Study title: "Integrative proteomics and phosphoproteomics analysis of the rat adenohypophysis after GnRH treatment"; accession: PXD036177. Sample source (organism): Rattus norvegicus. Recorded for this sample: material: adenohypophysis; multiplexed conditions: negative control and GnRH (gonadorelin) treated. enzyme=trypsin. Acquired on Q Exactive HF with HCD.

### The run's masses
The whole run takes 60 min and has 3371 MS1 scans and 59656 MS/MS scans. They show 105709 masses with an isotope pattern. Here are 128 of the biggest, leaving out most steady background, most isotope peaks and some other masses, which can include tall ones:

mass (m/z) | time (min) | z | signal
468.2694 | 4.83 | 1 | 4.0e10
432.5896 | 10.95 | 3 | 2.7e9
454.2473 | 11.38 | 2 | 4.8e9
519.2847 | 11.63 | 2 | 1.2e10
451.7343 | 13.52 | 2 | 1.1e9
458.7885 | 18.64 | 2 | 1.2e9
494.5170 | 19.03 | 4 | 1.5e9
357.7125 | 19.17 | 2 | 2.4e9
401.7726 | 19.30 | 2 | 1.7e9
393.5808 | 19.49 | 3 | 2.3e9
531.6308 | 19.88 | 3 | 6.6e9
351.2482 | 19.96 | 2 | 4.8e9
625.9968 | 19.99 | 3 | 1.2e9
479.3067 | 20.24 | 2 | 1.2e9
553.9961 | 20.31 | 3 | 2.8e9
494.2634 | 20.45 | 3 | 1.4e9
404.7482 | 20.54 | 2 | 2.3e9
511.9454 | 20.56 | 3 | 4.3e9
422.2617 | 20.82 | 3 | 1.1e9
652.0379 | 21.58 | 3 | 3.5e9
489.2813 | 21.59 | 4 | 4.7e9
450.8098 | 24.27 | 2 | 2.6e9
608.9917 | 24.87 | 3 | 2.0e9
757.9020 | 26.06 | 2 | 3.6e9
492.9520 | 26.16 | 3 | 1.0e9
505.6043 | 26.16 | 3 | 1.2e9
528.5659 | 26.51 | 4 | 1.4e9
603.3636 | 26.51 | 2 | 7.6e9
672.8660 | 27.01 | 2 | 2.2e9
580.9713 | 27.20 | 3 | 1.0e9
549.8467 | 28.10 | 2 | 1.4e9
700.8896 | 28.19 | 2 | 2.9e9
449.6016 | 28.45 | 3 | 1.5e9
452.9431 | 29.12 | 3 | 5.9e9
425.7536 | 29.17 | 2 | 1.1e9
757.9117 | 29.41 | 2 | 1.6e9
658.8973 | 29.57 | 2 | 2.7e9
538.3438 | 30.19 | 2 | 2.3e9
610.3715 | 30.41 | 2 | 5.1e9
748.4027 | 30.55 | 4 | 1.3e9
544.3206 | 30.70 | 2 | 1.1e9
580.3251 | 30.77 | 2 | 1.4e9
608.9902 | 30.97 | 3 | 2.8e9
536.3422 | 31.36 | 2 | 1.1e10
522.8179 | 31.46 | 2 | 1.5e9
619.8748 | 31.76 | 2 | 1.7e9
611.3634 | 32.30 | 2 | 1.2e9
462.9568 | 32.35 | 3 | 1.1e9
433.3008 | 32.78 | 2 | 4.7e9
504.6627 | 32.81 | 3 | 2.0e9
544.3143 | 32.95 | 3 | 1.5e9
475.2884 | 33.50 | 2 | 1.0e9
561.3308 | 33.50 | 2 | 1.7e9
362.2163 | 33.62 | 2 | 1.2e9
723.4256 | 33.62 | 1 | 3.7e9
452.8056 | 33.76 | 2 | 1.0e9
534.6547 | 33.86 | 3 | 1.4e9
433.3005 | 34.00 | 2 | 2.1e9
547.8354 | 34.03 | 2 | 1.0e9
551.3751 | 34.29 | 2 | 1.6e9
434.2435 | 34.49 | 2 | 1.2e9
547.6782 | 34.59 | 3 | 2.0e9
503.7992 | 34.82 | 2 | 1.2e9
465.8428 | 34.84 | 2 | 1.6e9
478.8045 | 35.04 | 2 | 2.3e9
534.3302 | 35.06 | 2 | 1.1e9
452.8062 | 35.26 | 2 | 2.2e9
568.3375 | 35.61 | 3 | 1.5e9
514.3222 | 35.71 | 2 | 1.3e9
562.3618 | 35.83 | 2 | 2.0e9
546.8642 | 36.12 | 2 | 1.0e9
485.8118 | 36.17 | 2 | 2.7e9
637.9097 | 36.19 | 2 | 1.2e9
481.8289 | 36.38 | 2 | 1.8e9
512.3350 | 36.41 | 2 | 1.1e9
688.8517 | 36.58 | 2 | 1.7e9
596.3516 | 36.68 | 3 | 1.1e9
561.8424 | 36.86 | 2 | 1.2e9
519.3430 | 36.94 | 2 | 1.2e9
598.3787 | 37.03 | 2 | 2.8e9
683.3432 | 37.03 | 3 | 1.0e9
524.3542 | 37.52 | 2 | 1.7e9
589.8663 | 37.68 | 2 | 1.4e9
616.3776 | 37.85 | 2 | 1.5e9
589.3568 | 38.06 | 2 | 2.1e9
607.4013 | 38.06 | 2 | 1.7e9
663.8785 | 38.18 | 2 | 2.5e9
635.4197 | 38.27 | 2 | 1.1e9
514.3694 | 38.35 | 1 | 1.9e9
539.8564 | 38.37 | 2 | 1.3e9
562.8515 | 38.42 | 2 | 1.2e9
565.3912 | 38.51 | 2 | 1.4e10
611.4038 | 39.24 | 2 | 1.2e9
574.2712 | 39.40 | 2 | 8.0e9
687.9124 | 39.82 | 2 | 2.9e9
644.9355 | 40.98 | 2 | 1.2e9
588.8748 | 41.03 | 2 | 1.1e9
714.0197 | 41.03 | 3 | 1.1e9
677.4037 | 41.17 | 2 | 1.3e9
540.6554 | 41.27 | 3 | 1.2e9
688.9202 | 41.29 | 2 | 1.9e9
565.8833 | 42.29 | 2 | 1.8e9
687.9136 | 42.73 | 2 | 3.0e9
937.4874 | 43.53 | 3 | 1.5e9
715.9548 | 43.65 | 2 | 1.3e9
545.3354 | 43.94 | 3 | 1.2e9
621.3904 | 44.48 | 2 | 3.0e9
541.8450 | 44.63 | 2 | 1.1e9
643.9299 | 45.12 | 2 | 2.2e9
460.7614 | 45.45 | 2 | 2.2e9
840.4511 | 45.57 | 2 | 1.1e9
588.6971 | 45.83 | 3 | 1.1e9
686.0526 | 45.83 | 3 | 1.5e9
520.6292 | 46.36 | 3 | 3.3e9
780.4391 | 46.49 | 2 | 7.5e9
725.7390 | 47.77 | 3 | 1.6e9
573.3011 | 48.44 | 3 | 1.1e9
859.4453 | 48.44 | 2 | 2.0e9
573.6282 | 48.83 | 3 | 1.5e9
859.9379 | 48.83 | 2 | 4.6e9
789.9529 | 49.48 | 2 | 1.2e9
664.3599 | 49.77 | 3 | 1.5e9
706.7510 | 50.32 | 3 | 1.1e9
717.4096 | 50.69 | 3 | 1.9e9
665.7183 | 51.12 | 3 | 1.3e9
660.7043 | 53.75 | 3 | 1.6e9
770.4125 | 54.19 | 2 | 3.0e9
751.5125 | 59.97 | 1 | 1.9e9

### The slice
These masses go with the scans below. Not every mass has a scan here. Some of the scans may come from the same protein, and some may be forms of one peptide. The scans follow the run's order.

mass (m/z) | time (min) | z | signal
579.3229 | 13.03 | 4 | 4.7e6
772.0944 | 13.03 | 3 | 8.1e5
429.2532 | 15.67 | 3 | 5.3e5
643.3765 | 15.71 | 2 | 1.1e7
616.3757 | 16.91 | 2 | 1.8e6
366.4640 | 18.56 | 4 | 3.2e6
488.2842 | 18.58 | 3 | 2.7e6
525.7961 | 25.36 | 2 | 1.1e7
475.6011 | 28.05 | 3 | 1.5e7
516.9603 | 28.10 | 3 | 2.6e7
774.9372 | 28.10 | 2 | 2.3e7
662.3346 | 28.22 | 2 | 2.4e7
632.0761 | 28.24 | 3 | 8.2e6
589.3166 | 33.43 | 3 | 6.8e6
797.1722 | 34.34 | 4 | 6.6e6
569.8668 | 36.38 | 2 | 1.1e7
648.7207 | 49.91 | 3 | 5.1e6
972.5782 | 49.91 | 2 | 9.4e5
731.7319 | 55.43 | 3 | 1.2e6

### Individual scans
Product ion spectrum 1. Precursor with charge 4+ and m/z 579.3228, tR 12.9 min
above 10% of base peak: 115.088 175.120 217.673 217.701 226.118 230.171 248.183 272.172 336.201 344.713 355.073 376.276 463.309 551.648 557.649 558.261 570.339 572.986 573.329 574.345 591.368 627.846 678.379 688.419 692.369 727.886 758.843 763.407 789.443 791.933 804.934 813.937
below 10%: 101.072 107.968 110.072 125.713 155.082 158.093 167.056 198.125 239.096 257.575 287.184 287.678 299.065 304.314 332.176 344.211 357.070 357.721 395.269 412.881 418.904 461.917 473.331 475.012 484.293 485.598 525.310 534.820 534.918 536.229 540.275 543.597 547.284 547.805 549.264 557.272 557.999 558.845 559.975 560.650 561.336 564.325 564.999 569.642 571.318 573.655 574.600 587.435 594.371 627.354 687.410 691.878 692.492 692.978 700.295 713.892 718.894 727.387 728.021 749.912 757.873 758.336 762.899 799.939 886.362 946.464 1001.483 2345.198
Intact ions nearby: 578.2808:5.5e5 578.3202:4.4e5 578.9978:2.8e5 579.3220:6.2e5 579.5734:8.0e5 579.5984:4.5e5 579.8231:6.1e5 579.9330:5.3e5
Peak assignments: 376.276 -> y1 +K(tmt), 463.309 -> y2 +S, 591.368 -> y3 +Q, 688.419 -> y4 +P, 344.713 -> y4^2, 587.435 -> b1 +(tmt)-K(tmt), 484.293 -> b4^2 +HNE, 534.820 -> b5^2 +T, 570.339 -> b6^2 +A, 627.846 -> b7^2 +D, 418.904 -> b7^3, 692.369 -> b8^2 +E, 461.917 -> b8^3, 727.886 -> b9^2 +A, 485.598 -> b9^3, 763.407 -> b10^2 +A, 813.937 -> b11^2 +T, 574.345 -> y3-NH3, 287.184 -> y3-H2O^2, 287.678 -> y3-NH3^2, 336.201 -> y4-NH3^2, 561.336 -> b6-H2O^2, 718.894 -> b9-H2O^2, 804.934 -> b11-H2O^2, 198.125 -> int. PQ-CO, 226.118 -> int. PQ, 101.072 -> imm. Q, 110.072 -> imm. H, 230.171 -> cleaved tag
Ranked matches:
#1 (tmt)-K(tmt)HNETADEAATPQSK(tmt) [99%]
Protein: Nucleolar and coiled-body phosphoprotein 1 (Nolc1, P41777)

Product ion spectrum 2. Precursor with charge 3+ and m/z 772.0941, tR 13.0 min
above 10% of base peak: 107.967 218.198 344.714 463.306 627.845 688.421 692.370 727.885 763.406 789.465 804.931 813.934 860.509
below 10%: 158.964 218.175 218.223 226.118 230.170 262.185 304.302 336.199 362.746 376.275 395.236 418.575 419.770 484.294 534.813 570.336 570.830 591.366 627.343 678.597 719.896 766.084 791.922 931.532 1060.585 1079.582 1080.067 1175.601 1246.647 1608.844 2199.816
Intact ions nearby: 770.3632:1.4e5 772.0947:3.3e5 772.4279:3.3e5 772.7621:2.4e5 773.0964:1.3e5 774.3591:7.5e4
The same neutral mass as scan 1, in a different charge state and at about the same time. The peaks in common include that scan's b9^2, b10^2, b11^2, y1, y2, y3, y4 and y4^2.
Peak assignments: 376.275 -> y1 +K(tmt), 463.306 -> y2 +S, 591.366 -> y3 +Q, 688.421 -> y4 +P, 344.714 -> y4^2, 789.465 -> y5 +T, 395.236 -> y5^2, 860.509 -> y6 +A, 931.532 -> y7 +A, 1060.585 -> y8 +E, 1175.601 -> y9 +D, 1246.647 -> y10 +A, 362.746 -> b2^2 +(tmt)-K(tmt)H, 419.770 -> b3^2 +N, 484.294 -> b4^2 +E, 534.813 -> b5^2 +T, 570.336 -> b6^2 +A, 627.845 -> b7^2 +D, 692.370 -> b8^2 +E, 727.885 -> b9^2 +A, 763.406 -> b10^2 +A, 813.934 -> b11^2 +T, 336.199 -> y4-NH3^2, 1608.844 -> b11-H2O, 804.931 -> b11-H2O^2, 766.084 -> precursor-H2O^3, 226.118 -> int. PQ, 230.170 -> cleaved tag
Ranked matches:
#1 (tmt)-K(tmt)HNETADEAATPQSK(tmt) [99%]
Protein: Nucleolar and coiled-body phosphoprotein 1 (Nolc1, P41777)

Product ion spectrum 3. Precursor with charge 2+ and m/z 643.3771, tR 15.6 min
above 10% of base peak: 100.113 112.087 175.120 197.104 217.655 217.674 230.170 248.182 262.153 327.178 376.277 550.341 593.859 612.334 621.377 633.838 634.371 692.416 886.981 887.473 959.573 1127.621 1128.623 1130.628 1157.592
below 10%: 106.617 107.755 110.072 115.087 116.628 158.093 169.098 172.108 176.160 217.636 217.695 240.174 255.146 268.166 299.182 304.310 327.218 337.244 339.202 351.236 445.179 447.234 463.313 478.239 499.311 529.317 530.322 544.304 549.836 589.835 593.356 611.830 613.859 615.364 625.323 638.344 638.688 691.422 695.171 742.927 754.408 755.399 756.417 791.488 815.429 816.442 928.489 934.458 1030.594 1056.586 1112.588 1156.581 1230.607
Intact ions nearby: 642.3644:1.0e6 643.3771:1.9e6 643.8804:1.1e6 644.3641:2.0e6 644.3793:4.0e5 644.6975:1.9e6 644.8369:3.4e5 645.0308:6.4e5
Peak assignments: 376.277 -> y1 +K(tmt), 463.313 -> y2 +S, 550.341 -> y3 +S, 621.377 -> y4 +A, 692.416 -> y5 +A, 791.488 -> y6 +V, 959.573 -> y8 +PA, 327.178 -> b3 +(ac)-AGR, 478.239 -> b5-NH3, 447.234 -> b10-NH3^2, 299.182 -> a3, 634.371 -> precursor-H2O^2, 268.166 -> int. PAV, 339.202 -> int. PAVA, 112.087 -> imm. R-NH3, 230.170 -> cleaved tag
Ranked matches:
#1 (ac)-AGRPAVAASSK(tmt) [99%]
Protein: Cytochrome b-c1 complex subunit 7 (Uqcrb, K3W4V0)

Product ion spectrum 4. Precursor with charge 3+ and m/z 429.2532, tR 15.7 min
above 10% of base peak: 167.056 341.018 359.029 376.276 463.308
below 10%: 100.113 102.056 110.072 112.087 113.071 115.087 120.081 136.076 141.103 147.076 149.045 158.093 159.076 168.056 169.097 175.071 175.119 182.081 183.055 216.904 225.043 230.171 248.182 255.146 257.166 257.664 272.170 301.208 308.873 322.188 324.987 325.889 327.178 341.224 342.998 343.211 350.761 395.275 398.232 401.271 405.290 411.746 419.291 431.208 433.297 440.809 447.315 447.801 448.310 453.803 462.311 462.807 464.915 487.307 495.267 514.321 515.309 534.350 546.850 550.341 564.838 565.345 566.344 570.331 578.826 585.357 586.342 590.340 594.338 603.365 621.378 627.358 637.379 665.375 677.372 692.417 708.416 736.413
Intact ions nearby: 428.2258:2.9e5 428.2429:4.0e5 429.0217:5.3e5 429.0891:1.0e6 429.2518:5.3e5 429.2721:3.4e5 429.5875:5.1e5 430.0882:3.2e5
The same neutral mass as scan 3, at another charge and at about the same time. Shared peaks include scan 3's b3, y1, y2, y3, y4 and y5.
Peak assignments: 376.276 -> y1 +K(tmt), 463.308 -> y2 +S, 550.341 -> y3 +S, 621.378 -> y4 +A, 692.417 -> y5 +A, 327.178 -> b3 +(ac)-AGR, 495.267 -> b5 +PA, 594.338 -> b6 +V, 665.375 -> b7 +A, 736.413 -> b8 +A, 603.365 -> y4-H2O, 566.344 -> a6, 637.379 -> a7, 708.416 -> a8, 112.087 -> imm. R-NH3, 230.171 -> cleaved tag
Ranked matches:
#1 (ac)-AGRPAVAASSK(tmt) [99%]
Protein: Cytochrome b-c1 complex subunit 7 (Uqcrb, K3W4V0)

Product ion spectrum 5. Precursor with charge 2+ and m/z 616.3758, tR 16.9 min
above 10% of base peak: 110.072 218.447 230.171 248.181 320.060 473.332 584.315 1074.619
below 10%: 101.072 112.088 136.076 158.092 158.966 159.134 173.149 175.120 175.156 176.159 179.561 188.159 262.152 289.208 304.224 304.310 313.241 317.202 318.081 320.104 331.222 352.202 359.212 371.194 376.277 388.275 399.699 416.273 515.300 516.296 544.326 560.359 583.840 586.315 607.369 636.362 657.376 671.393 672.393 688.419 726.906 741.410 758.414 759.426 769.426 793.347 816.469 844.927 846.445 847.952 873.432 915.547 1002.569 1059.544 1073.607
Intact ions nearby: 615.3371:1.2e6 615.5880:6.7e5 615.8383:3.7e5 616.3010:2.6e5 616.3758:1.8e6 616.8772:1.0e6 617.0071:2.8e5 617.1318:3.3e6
Peak assignments: 376.277 -> y1 +K(tmt), 473.332 -> y2 +P, 560.359 -> y3 +S, 688.419 -> y4 +Q, 816.469 -> y6 +GA, 915.547 -> y7 +V, 317.202 -> b1 +(tmt)-S, 416.273 -> b2 +V, 544.326 -> b4 +GA, 672.393 -> b5 +Q, 759.426 -> b6 +S, 671.393 -> y4-NH3, 741.410 -> b6-H2O, 289.208 -> a1, 388.275 -> a2, 607.369 -> precursor-H2O^2, 101.072 -> imm. Q, 230.171 -> cleaved tag
Ranked matches:
#1 (tmt)-SVGAQSPK(tmt) [99%]
Protein: Nucleolar and coiled-body phosphoprotein 1 (Nolc1, P41777)

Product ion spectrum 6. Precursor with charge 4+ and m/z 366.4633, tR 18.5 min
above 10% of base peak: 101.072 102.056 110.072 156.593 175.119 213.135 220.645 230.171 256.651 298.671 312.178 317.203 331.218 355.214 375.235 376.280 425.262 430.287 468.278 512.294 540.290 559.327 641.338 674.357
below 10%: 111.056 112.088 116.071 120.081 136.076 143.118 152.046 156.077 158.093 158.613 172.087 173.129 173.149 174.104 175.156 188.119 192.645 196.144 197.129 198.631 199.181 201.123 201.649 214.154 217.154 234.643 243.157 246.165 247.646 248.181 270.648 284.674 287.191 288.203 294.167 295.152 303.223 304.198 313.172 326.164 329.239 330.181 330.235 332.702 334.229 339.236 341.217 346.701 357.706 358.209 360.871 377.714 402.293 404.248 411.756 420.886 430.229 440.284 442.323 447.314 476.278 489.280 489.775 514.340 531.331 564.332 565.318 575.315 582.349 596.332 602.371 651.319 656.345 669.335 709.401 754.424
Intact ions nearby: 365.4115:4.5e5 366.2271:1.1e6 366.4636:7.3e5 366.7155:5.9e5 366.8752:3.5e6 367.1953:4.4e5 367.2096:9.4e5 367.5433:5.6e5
Peak assignments: 175.119 -> y1 +R, 288.203 -> y2 +L, 375.235 -> y3 +S, 188.119 -> y3^2, 512.294 -> y4 +H, 256.651 -> y4^2, 641.338 -> y5 +E, 754.424 -> y6 +L, 377.714 -> y6^2, 331.218 -> b1 +(tmt)-T, 468.278 -> b2 +H, 234.643 -> b2^2, 596.332 -> b3 +Q, 298.671 -> b3^2, 355.214 -> b4^2 +L, 411.756 -> b5^2 +L, 476.278 -> b6^2 +E, 158.093 -> y1-NH3, 358.209 -> y3-NH3, 247.646 -> y4-H2O^2, 489.280 -> y8-H2O^2, 489.775 -> y8-NH3^2, 346.701 -> b4-NH3^2, 303.223 -> a1, 440.284 -> a2, 101.072 -> imm. Q, 102.056 -> imm. E, 110.072 -> imm. H, 112.088 -> imm. R-NH3, 230.171 -> cleaved tag
Ranked matches:
#1 (tmt)-THQLLEHSLR [99%]
Protein: Sterol regulatory element-binding protein 2 (Srebf2, Q3T1I5)

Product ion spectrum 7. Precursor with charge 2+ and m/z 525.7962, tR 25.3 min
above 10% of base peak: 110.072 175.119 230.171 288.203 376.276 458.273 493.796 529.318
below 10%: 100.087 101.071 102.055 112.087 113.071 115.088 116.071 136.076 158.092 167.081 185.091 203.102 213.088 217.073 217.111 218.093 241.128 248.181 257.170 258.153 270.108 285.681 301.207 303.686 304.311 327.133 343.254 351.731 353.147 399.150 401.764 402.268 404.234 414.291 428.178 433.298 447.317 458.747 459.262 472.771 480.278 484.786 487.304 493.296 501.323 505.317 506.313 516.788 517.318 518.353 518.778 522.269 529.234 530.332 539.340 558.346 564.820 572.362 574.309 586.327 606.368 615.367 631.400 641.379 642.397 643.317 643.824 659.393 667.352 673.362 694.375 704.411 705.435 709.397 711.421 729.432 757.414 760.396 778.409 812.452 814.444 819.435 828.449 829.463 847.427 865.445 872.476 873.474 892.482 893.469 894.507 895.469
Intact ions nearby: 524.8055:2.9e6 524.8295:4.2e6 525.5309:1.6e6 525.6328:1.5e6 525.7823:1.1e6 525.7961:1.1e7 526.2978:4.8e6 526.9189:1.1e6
Peak assignments: 175.119 -> y1 +R, 522.269 -> y4 +LSM(ox), 301.207 -> b1 +(tmt)-A, 414.291 -> b2 +L, 529.318 -> b3 +D, 642.397 -> b4 +L, 729.432 -> b5 +S, 158.092 -> y1-NH3, 258.153 -> y2-CH4SO, 458.273 -> y4-CH4SO, 711.421 -> b5-H2O, 501.323 -> a3, 493.796 -> precursor-CH4SO^2, 516.788 -> precursor-H2O^2, 112.087 -> imm. R-NH3, 230.171 -> cleaved tag
Ranked matches:
#1 (tmt)-ALDLSM(ox)R [90%]
Protein: Cytochrome b-c1 complex subunit 7 (Uqcrb, K3W4V0)

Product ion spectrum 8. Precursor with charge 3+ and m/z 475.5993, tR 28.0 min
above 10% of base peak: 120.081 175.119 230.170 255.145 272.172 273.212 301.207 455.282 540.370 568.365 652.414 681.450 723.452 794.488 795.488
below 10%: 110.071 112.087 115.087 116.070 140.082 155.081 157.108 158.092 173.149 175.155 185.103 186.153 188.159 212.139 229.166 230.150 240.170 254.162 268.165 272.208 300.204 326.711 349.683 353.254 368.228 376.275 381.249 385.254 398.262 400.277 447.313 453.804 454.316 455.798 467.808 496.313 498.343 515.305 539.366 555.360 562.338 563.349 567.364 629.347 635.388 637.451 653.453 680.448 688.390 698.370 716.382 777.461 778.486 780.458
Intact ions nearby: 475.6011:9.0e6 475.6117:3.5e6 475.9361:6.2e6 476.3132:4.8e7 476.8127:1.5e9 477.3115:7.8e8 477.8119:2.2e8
Peak assignments: 376.275 -> y1 +K(tmt), 447.313 -> y2 +A, 562.338 -> y3 +D, 400.277 -> b2 +(tmt)-VA, 515.305 -> b3 +D, 629.347 -> b4 +N, 716.382 -> b5 +S, 698.370 -> b5-H2O, 120.081 -> imm. F, 230.170 -> cleaved tag
Ranked matches:
#1 (tmt)-VADNSFDAK(tmt) [90%]
Protein: Nucleolar and coiled-body phosphoprotein 1 (Nolc1, P41777)

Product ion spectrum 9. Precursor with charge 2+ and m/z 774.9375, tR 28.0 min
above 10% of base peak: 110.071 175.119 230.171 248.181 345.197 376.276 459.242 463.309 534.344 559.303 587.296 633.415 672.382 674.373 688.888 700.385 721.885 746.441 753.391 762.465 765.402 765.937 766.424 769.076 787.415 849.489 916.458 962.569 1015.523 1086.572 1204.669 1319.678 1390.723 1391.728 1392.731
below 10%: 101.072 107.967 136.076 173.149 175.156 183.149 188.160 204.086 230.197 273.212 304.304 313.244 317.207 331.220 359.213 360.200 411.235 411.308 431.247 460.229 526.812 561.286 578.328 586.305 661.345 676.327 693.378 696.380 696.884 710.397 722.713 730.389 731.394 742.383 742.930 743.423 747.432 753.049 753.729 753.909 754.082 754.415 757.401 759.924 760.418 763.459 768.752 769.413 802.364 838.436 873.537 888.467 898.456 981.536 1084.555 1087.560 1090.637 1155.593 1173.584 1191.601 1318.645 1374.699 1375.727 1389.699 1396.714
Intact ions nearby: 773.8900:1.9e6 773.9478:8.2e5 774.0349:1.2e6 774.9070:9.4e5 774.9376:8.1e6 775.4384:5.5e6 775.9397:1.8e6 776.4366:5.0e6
Peak assignments: 376.276 -> y1 +K(tmt), 463.309 -> y2 +S, 534.344 -> y3 +A, 633.415 -> y4 +V, 762.465 -> y5 +E, 849.489 -> y6 +S, 962.569 -> y7 +L, 1090.637 -> y8 +Q, 1204.669 -> y9 +N, 345.197 -> b1 +(tmt)-D, 459.242 -> b2 +N, 587.296 -> b3 +Q, 700.385 -> b4 +L, 787.415 -> b5 +S, 916.458 -> b6 +E, 1015.523 -> b7 +V, 1086.572 -> b8 +A, 1173.584 -> b9 +S, 769.413 -> b5-H2O, 898.456 -> b6-H2O, 1155.593 -> b9-H2O, 317.207 -> a1, 431.247 -> a2, 559.303 -> a3, 888.467 -> a6, 765.937 -> precursor-H2O^2, 766.424 -> precursor-NH3^2, 101.072 -> imm. Q, 230.171 -> cleaved tag
Ranked matches:
#1 (tmt)-DNQLSEVASK(tmt) [99%]
Protein: Nucleolar and coiled-body phosphoprotein 1 (Nolc1, P41777)

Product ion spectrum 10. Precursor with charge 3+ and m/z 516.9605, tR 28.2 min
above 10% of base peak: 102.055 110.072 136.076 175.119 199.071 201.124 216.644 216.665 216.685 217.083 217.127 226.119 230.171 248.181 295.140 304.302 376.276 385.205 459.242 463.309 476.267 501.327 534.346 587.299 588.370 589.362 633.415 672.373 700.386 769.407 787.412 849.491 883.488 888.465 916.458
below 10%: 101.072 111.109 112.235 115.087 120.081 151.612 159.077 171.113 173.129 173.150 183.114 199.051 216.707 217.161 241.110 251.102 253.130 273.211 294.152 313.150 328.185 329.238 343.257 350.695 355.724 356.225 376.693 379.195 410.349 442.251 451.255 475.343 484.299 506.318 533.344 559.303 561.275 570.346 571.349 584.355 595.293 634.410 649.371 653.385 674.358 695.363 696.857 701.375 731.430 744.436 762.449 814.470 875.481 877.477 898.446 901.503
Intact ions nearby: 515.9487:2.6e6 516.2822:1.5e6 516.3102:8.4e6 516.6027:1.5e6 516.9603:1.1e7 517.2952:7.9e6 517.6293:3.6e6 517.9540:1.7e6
The same neutral mass as scan 9, at another charge and at about the same time. Shared peaks include scan 9's b5, b6, y1, y2, y3, y4, y5 and y6.
Peak assignments: 376.276 -> y1 +K(tmt), 463.309 -> y2 +S, 534.346 -> y3 +A, 633.415 -> y4 +V, 762.449 -> y5 +E, 849.491 -> y6 +S, 459.242 -> b2 +(tmt)-DN, 587.299 -> b3 +Q, 700.386 -> b4 +L, 787.412 -> b5 +S, 916.458 -> b6 +E, 769.407 -> b5-H2O, 898.446 -> b6-H2O, 559.303 -> a3, 888.465 -> a6, 101.072 -> imm. Q, 102.055 -> imm. E, 230.171 -> cleaved tag
Ranked matches:
#1 (tmt)-DNQLSEVASK(tmt) [99%]
Protein: Nucleolar and coiled-body phosphoprotein 1 (Nolc1, P41777)

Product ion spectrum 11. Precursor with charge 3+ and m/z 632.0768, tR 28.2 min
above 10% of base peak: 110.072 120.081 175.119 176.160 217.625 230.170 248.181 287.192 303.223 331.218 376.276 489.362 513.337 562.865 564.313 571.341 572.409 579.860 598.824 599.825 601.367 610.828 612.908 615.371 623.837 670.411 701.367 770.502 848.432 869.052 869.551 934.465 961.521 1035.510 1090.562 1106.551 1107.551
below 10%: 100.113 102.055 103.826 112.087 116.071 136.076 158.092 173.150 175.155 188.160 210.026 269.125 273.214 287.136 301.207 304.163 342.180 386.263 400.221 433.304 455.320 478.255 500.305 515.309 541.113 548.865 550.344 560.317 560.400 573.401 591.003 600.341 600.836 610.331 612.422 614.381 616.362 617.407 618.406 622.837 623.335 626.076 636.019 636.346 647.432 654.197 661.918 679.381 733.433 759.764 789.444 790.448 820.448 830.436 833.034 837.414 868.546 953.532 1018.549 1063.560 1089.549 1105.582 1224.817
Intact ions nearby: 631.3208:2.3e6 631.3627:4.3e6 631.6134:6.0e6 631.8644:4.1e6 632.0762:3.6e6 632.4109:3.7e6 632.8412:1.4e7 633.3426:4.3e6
Peak assignments: 376.276 -> y1 +K(tmt), 770.502 -> y5, 1224.817 -> y7 +PK(tmt), 612.908 -> y7^2, 301.207 -> b1 +(tmt)-A, 500.305 -> b4 +AGA, 571.341 -> b5 +A, 670.411 -> b6 +V, 562.865 -> b8^2 +PK(tmt), 661.918 -> b10^2 +PT, 273.214 -> a1, 626.076 -> precursor-H2O^3, 230.170 -> cleaved tag
Ranked matches:
#1 (tmt)-AAGAAVPK(tmt)PTPVK(tmt) [90%]
Protein: Nucleolar and coiled-body phosphoprotein 1 (Nolc1, P41777)

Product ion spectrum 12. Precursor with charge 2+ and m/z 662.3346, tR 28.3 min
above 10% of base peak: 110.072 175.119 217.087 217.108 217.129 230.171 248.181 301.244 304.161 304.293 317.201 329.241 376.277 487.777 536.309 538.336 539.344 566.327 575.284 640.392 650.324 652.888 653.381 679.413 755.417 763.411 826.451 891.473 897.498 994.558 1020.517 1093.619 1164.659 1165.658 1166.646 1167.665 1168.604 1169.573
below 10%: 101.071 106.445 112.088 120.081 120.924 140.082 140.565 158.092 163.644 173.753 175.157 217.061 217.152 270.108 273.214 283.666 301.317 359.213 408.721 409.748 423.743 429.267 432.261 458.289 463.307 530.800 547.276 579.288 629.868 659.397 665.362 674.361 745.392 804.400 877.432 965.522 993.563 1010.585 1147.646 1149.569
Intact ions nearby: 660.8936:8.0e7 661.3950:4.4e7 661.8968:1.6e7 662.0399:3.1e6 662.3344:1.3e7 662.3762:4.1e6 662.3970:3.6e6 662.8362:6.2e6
Peak assignments: 175.119 -> y1 +R, 304.161 -> y2 +E, 674.361 -> y5 +LQE, 745.392 -> y6 +A, 317.201 -> b1 +(tmt)-S, 579.288 -> b3 +MM, 650.324 -> b4 +A, 763.411 -> b5 +L, 891.473 -> b6 +Q, 1020.517 -> b7 +E, 1149.569 -> b8 +E, 158.092 -> y1-NH3, 101.071 -> imm. Q, 112.088 -> imm. R-NH3, 230.171 -> cleaved tag
Ranked matches:
#1 (tmt)-SMMALQEER [99%]
Protein: Jouberin (Ahi1, Q6DTM3)

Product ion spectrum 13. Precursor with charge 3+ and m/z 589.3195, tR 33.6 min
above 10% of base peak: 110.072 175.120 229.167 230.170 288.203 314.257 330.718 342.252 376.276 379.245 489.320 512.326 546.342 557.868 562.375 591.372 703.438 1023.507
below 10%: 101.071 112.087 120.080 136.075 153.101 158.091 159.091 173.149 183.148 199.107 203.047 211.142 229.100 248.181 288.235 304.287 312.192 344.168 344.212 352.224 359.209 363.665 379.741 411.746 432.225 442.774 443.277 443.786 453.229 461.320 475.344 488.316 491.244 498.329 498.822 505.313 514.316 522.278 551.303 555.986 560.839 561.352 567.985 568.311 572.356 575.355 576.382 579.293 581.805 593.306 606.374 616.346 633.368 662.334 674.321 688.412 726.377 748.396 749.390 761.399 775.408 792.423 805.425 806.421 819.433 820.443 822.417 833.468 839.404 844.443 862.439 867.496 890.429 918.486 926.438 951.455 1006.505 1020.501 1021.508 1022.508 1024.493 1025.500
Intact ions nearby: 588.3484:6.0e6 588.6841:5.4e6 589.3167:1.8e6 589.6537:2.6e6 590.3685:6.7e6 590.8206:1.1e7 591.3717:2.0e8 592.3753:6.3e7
Peak assignments: 376.276 -> y1 +K(tmt), 475.344 -> y2 +V, 606.374 -> y3 +M, 703.438 -> y4 +P, 352.224 -> y4^2, 432.225 -> b2 +(tmt)-SD, 579.293 -> b3 +F, 839.404 -> b5 +M(ox)I, 926.438 -> b6 +S, 662.334 -> b4-CH4SO, 775.408 -> b5-CH4SO, 862.439 -> b6-CH4SO, 551.303 -> a3, 567.985 -> precursor-CH4SO^3, 110.072 -> imm. H, 120.080 -> imm. F, 230.170 -> cleaved tag
Ranked matches:
#1 (tmt)-SDFM(ox)ISHPMVK(tmt) [90%]
Protein: Jouberin (Ahi1, Q6DTM3)

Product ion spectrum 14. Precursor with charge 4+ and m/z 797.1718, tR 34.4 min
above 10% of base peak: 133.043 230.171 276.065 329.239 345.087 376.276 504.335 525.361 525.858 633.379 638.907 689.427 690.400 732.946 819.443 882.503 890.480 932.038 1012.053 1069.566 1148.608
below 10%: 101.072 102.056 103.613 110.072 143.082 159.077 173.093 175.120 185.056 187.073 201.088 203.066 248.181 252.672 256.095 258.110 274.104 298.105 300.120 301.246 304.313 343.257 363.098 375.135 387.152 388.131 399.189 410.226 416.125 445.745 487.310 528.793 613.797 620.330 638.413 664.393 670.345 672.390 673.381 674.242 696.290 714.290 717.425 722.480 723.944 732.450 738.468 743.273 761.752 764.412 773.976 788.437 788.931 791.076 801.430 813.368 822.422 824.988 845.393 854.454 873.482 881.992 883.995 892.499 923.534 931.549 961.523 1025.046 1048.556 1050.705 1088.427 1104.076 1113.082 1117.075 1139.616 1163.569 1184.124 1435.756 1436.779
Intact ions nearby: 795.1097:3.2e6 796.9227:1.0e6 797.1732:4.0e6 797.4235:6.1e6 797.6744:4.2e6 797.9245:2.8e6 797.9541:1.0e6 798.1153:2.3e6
Peak assignments: 376.276 -> y1 +K(tmt), 504.335 -> y2 +Q, 252.672 -> y2^2, 633.379 -> y3 +E, 690.400 -> y4 +G, 819.443 -> y5 +E, 410.226 -> y5^2, 890.480 -> y6 +A, 445.745 -> y6^2, 961.523 -> y7 +A, 1048.556 -> y8 +S, 1163.569 -> y9 +D, 329.239 -> b1 +(tmt)-V, 525.361 -> b3 +PV, 1050.705 -> b6 +PAK(tmt), 525.858 -> b6^2, 638.907 -> b8^2 +PE, 689.427 -> b9^2 +T, 732.946 -> b10^2 +S, 824.988 -> b12^2 +PS, 882.503 -> b13^2 +D, 932.038 -> b14^2 +V, 1012.053 -> b15^2 +C(cam), 1069.566 -> b16^2 +D, 1113.082 -> b17^2 +S, 1148.608 -> b18^2 +A, 1184.124 -> b19^2 +A, 487.310 -> y2-NH3, 672.390 -> y4-H2O, 801.430 -> y5-H2O, 723.944 -> b10-H2O^2, 1104.076 -> b17-H2O^2, 301.246 -> a1, 143.082 -> int. AA, 159.077 -> int. SA, 173.093 -> int. AE-CO, 185.056 -> int. SD-H2O, 187.073 -> int. EG, 201.088 -> int. AE, 203.066 -> int. SD, 256.095 -> int. DSA-H2O, 258.110 -> int. EQ, 274.104 -> int. DSA, 276.065 -> int. C(cam)D, 300.120 -> int. PSD, 345.087 -> int. C(cam)DS-H2O, 363.098 -> int. C(cam)DS, 375.135 -> int. DVC(cam), 387.152 -> int. SPSD, 399.189 -> int. PSDV, 674.242 -> int. PSDVC(cam)D, 722.480 -> int. PVPAK(tmt), 101.072 -> imm. Q, 102.056 -> imm. E, 133.043 -> imm. C(cam), 230.171 -> cleaved tag
Ranked matches:
#1 (tmt)-VPVPAK(tmt)PETSPSDVC(cam)DSAAEGEQK(tmt) [99%]
Protein: Jouberin (Ahi1, Q6DTM3)

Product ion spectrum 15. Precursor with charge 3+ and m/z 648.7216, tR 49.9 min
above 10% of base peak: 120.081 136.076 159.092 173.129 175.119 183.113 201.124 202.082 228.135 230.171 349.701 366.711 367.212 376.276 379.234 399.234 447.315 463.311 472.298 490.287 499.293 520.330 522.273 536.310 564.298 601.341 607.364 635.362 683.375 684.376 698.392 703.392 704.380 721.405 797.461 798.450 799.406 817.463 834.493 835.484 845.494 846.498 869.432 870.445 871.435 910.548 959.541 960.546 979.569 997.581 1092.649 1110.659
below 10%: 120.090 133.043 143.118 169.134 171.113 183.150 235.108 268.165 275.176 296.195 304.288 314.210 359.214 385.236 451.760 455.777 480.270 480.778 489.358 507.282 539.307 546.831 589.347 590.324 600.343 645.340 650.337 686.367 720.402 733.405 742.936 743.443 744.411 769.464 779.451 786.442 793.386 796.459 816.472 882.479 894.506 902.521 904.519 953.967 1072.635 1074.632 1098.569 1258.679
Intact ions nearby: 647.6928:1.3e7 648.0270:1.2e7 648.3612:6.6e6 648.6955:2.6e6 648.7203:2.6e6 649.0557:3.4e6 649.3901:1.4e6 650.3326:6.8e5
Peak assignments: 376.276 -> y1 +K(tmt), 463.311 -> y2 +S, 520.330 -> y3 +G, 607.364 -> y4 +S, 721.405 -> y5 +N, 834.493 -> y6 +L, 359.214 -> b1 +(tmt)-E, 472.298 -> b2 +I, 601.341 -> b3 +E, 698.392 -> b4 +P, 797.461 -> b5 +V, 910.548 -> b6 +L, 997.581 -> b7 +S, 1110.659 -> b8 +I, 589.347 -> y4-H2O, 703.392 -> y5-H2O, 704.380 -> y5-NH3, 816.472 -> y6-H2O, 817.463 -> y6-NH3, 779.451 -> b5-H2O, 979.569 -> b7-H2O, 1092.649 -> b8-H2O, 769.464 -> a5, 173.129 -> int. LS-CO, 183.113 -> int. LS-H2O, 201.124 -> int. LS, 202.082 -> int. NS, 228.135 -> int. LN, 296.195 -> int. LSI-H2O, 314.210 -> int. LSI, 230.171 -> cleaved tag
Ranked matches:
#1 (tmt)-EIEPVLSILNSGSK(tmt) [99%]
Protein: Nitric oxide synthase 1 (Nos1, P29476)
Looks chimeric with: (tmt)-EYLPIGGLADFC(cam)K(tmt) [z=3] - 536.310 -> y2, 635.362 -> b3, 683.375 -> y3, 845.494 -> b5, 902.521 -> b6, 959.541 -> b7

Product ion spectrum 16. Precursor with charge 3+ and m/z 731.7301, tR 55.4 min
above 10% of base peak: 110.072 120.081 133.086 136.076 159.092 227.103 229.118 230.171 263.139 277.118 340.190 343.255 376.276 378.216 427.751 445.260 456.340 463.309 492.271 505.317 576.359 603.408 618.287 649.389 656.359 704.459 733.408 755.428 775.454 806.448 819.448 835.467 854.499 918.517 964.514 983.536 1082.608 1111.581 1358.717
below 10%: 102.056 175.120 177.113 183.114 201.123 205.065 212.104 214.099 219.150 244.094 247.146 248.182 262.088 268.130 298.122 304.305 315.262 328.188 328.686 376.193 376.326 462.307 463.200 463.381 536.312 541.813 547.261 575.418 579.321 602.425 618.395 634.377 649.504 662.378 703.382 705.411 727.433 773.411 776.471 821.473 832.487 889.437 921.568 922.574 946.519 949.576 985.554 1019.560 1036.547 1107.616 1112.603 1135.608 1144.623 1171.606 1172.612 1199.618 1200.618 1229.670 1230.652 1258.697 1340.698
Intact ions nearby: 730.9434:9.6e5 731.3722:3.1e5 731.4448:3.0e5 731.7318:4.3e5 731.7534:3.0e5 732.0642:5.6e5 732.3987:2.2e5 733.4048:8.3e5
Peak assignments: 376.276 -> y1 +K(tmt), 463.309 -> y2 +S, 649.389 -> y3 +W, 835.467 -> y4 +W, 964.514 -> y5 +E, 1111.581 -> y6 +F, 445.260 -> b2 +(tmt)-SQ, 656.359 -> b4 +PN, 755.428 -> b5 +V, 854.499 -> b6 +V, 983.536 -> b7 +E, 1082.608 -> b8 +V, 1229.670 -> b9 +F, 1358.717 -> b10 +E, 1340.698 -> b10-H2O, 727.433 -> a5, 201.123 -> int. VE-CO, 212.104 -> int. PN, 219.150 -> int. VF-CO, 229.118 -> int. VE, 247.146 -> int. VF, 277.118 -> int. FE, 328.188 -> int. VVE, 463.200 -> int. FEW, 102.056 -> imm. E, 120.081 -> imm. F, 159.092 -> imm. W, 230.171 -> cleaved tag
Ranked matches:
#1 (tmt)-SQPNVVEVFEWWSK(tmt) [99%]
Protein: Jouberin (Ahi1, Q6DTM3)

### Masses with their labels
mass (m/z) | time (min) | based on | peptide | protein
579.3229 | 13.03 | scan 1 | (tmt)-K(tmt)HNETADEAATPQSK(tmt) | Nolc1
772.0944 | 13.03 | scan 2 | (tmt)-K(tmt)HNETADEAATPQSK(tmt) | Nolc1
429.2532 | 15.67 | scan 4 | (ac)-AGRPAVAASSK(tmt) | Uqcrb
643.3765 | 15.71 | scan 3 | (ac)-AGRPAVAASSK(tmt) | Uqcrb
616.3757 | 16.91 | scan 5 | (tmt)-SVGAQSPK(tmt) | Nolc1
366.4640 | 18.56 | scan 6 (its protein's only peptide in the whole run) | (tmt)-THQLLEHSLR | Srebf2 (rests on one peptide)
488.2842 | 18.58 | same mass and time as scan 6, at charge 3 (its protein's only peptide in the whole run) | (tmt)-THQLLEHSLR | Srebf2 (rests on one peptide)
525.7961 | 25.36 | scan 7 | (tmt)-ALDLSM(ox)R | Uqcrb
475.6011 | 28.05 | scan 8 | (tmt)-VADNSFDAK(tmt) | Nolc1
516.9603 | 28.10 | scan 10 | (tmt)-DNQLSEVASK(tmt) | Nolc1
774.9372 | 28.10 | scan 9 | (tmt)-DNQLSEVASK(tmt) | Nolc1
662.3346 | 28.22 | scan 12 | (tmt)-SMMALQEER | Ahi1
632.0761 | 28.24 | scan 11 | (tmt)-AAGAAVPK(tmt)PTPVK(tmt) | Nolc1
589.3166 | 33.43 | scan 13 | (tmt)-SDFM(ox)ISHPMVK(tmt) | Ahi1
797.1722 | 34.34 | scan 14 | (tmt)-VPVPAK(tmt)PETSPSDVC(cam)DSAAEGEQK(tmt) | Ahi1
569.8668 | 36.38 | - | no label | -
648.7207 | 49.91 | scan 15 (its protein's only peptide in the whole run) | (tmt)-EIEPVLSILNSGSK(tmt) | Nos1 (rests on one peptide)
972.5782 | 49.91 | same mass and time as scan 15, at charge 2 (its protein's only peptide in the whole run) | (tmt)-EIEPVLSILNSGSK(tmt) | Nos1 (rests on one peptide)
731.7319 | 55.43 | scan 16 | (tmt)-SQPNVVEVFEWWSK(tmt) | Ahi1

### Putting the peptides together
- Scans 1, 2, 5, 8, 9, 10 and 11: 5 peptides of Nucleolar and coiled-body phosphoprotein 1 (Nolc1, P41777). These scans cover residues 24-33, 313-320, 503-515, 592-606 and 644-652 of its 704 residues.
- Scans 3, 4 and 7: 2 peptides of Cytochrome b-c1 complex subunit 7 (Uqcrb, K3W4V0). These scans cover residues 2-12 and 66-72 of its 111 residues.
- Scans 12, 13, 14 and 16: 4 peptides of Jouberin (Ahi1, Q6DTM3). These scans cover residues 96-119, 208-218, 358-371 and 400-408 of its 1047 residues.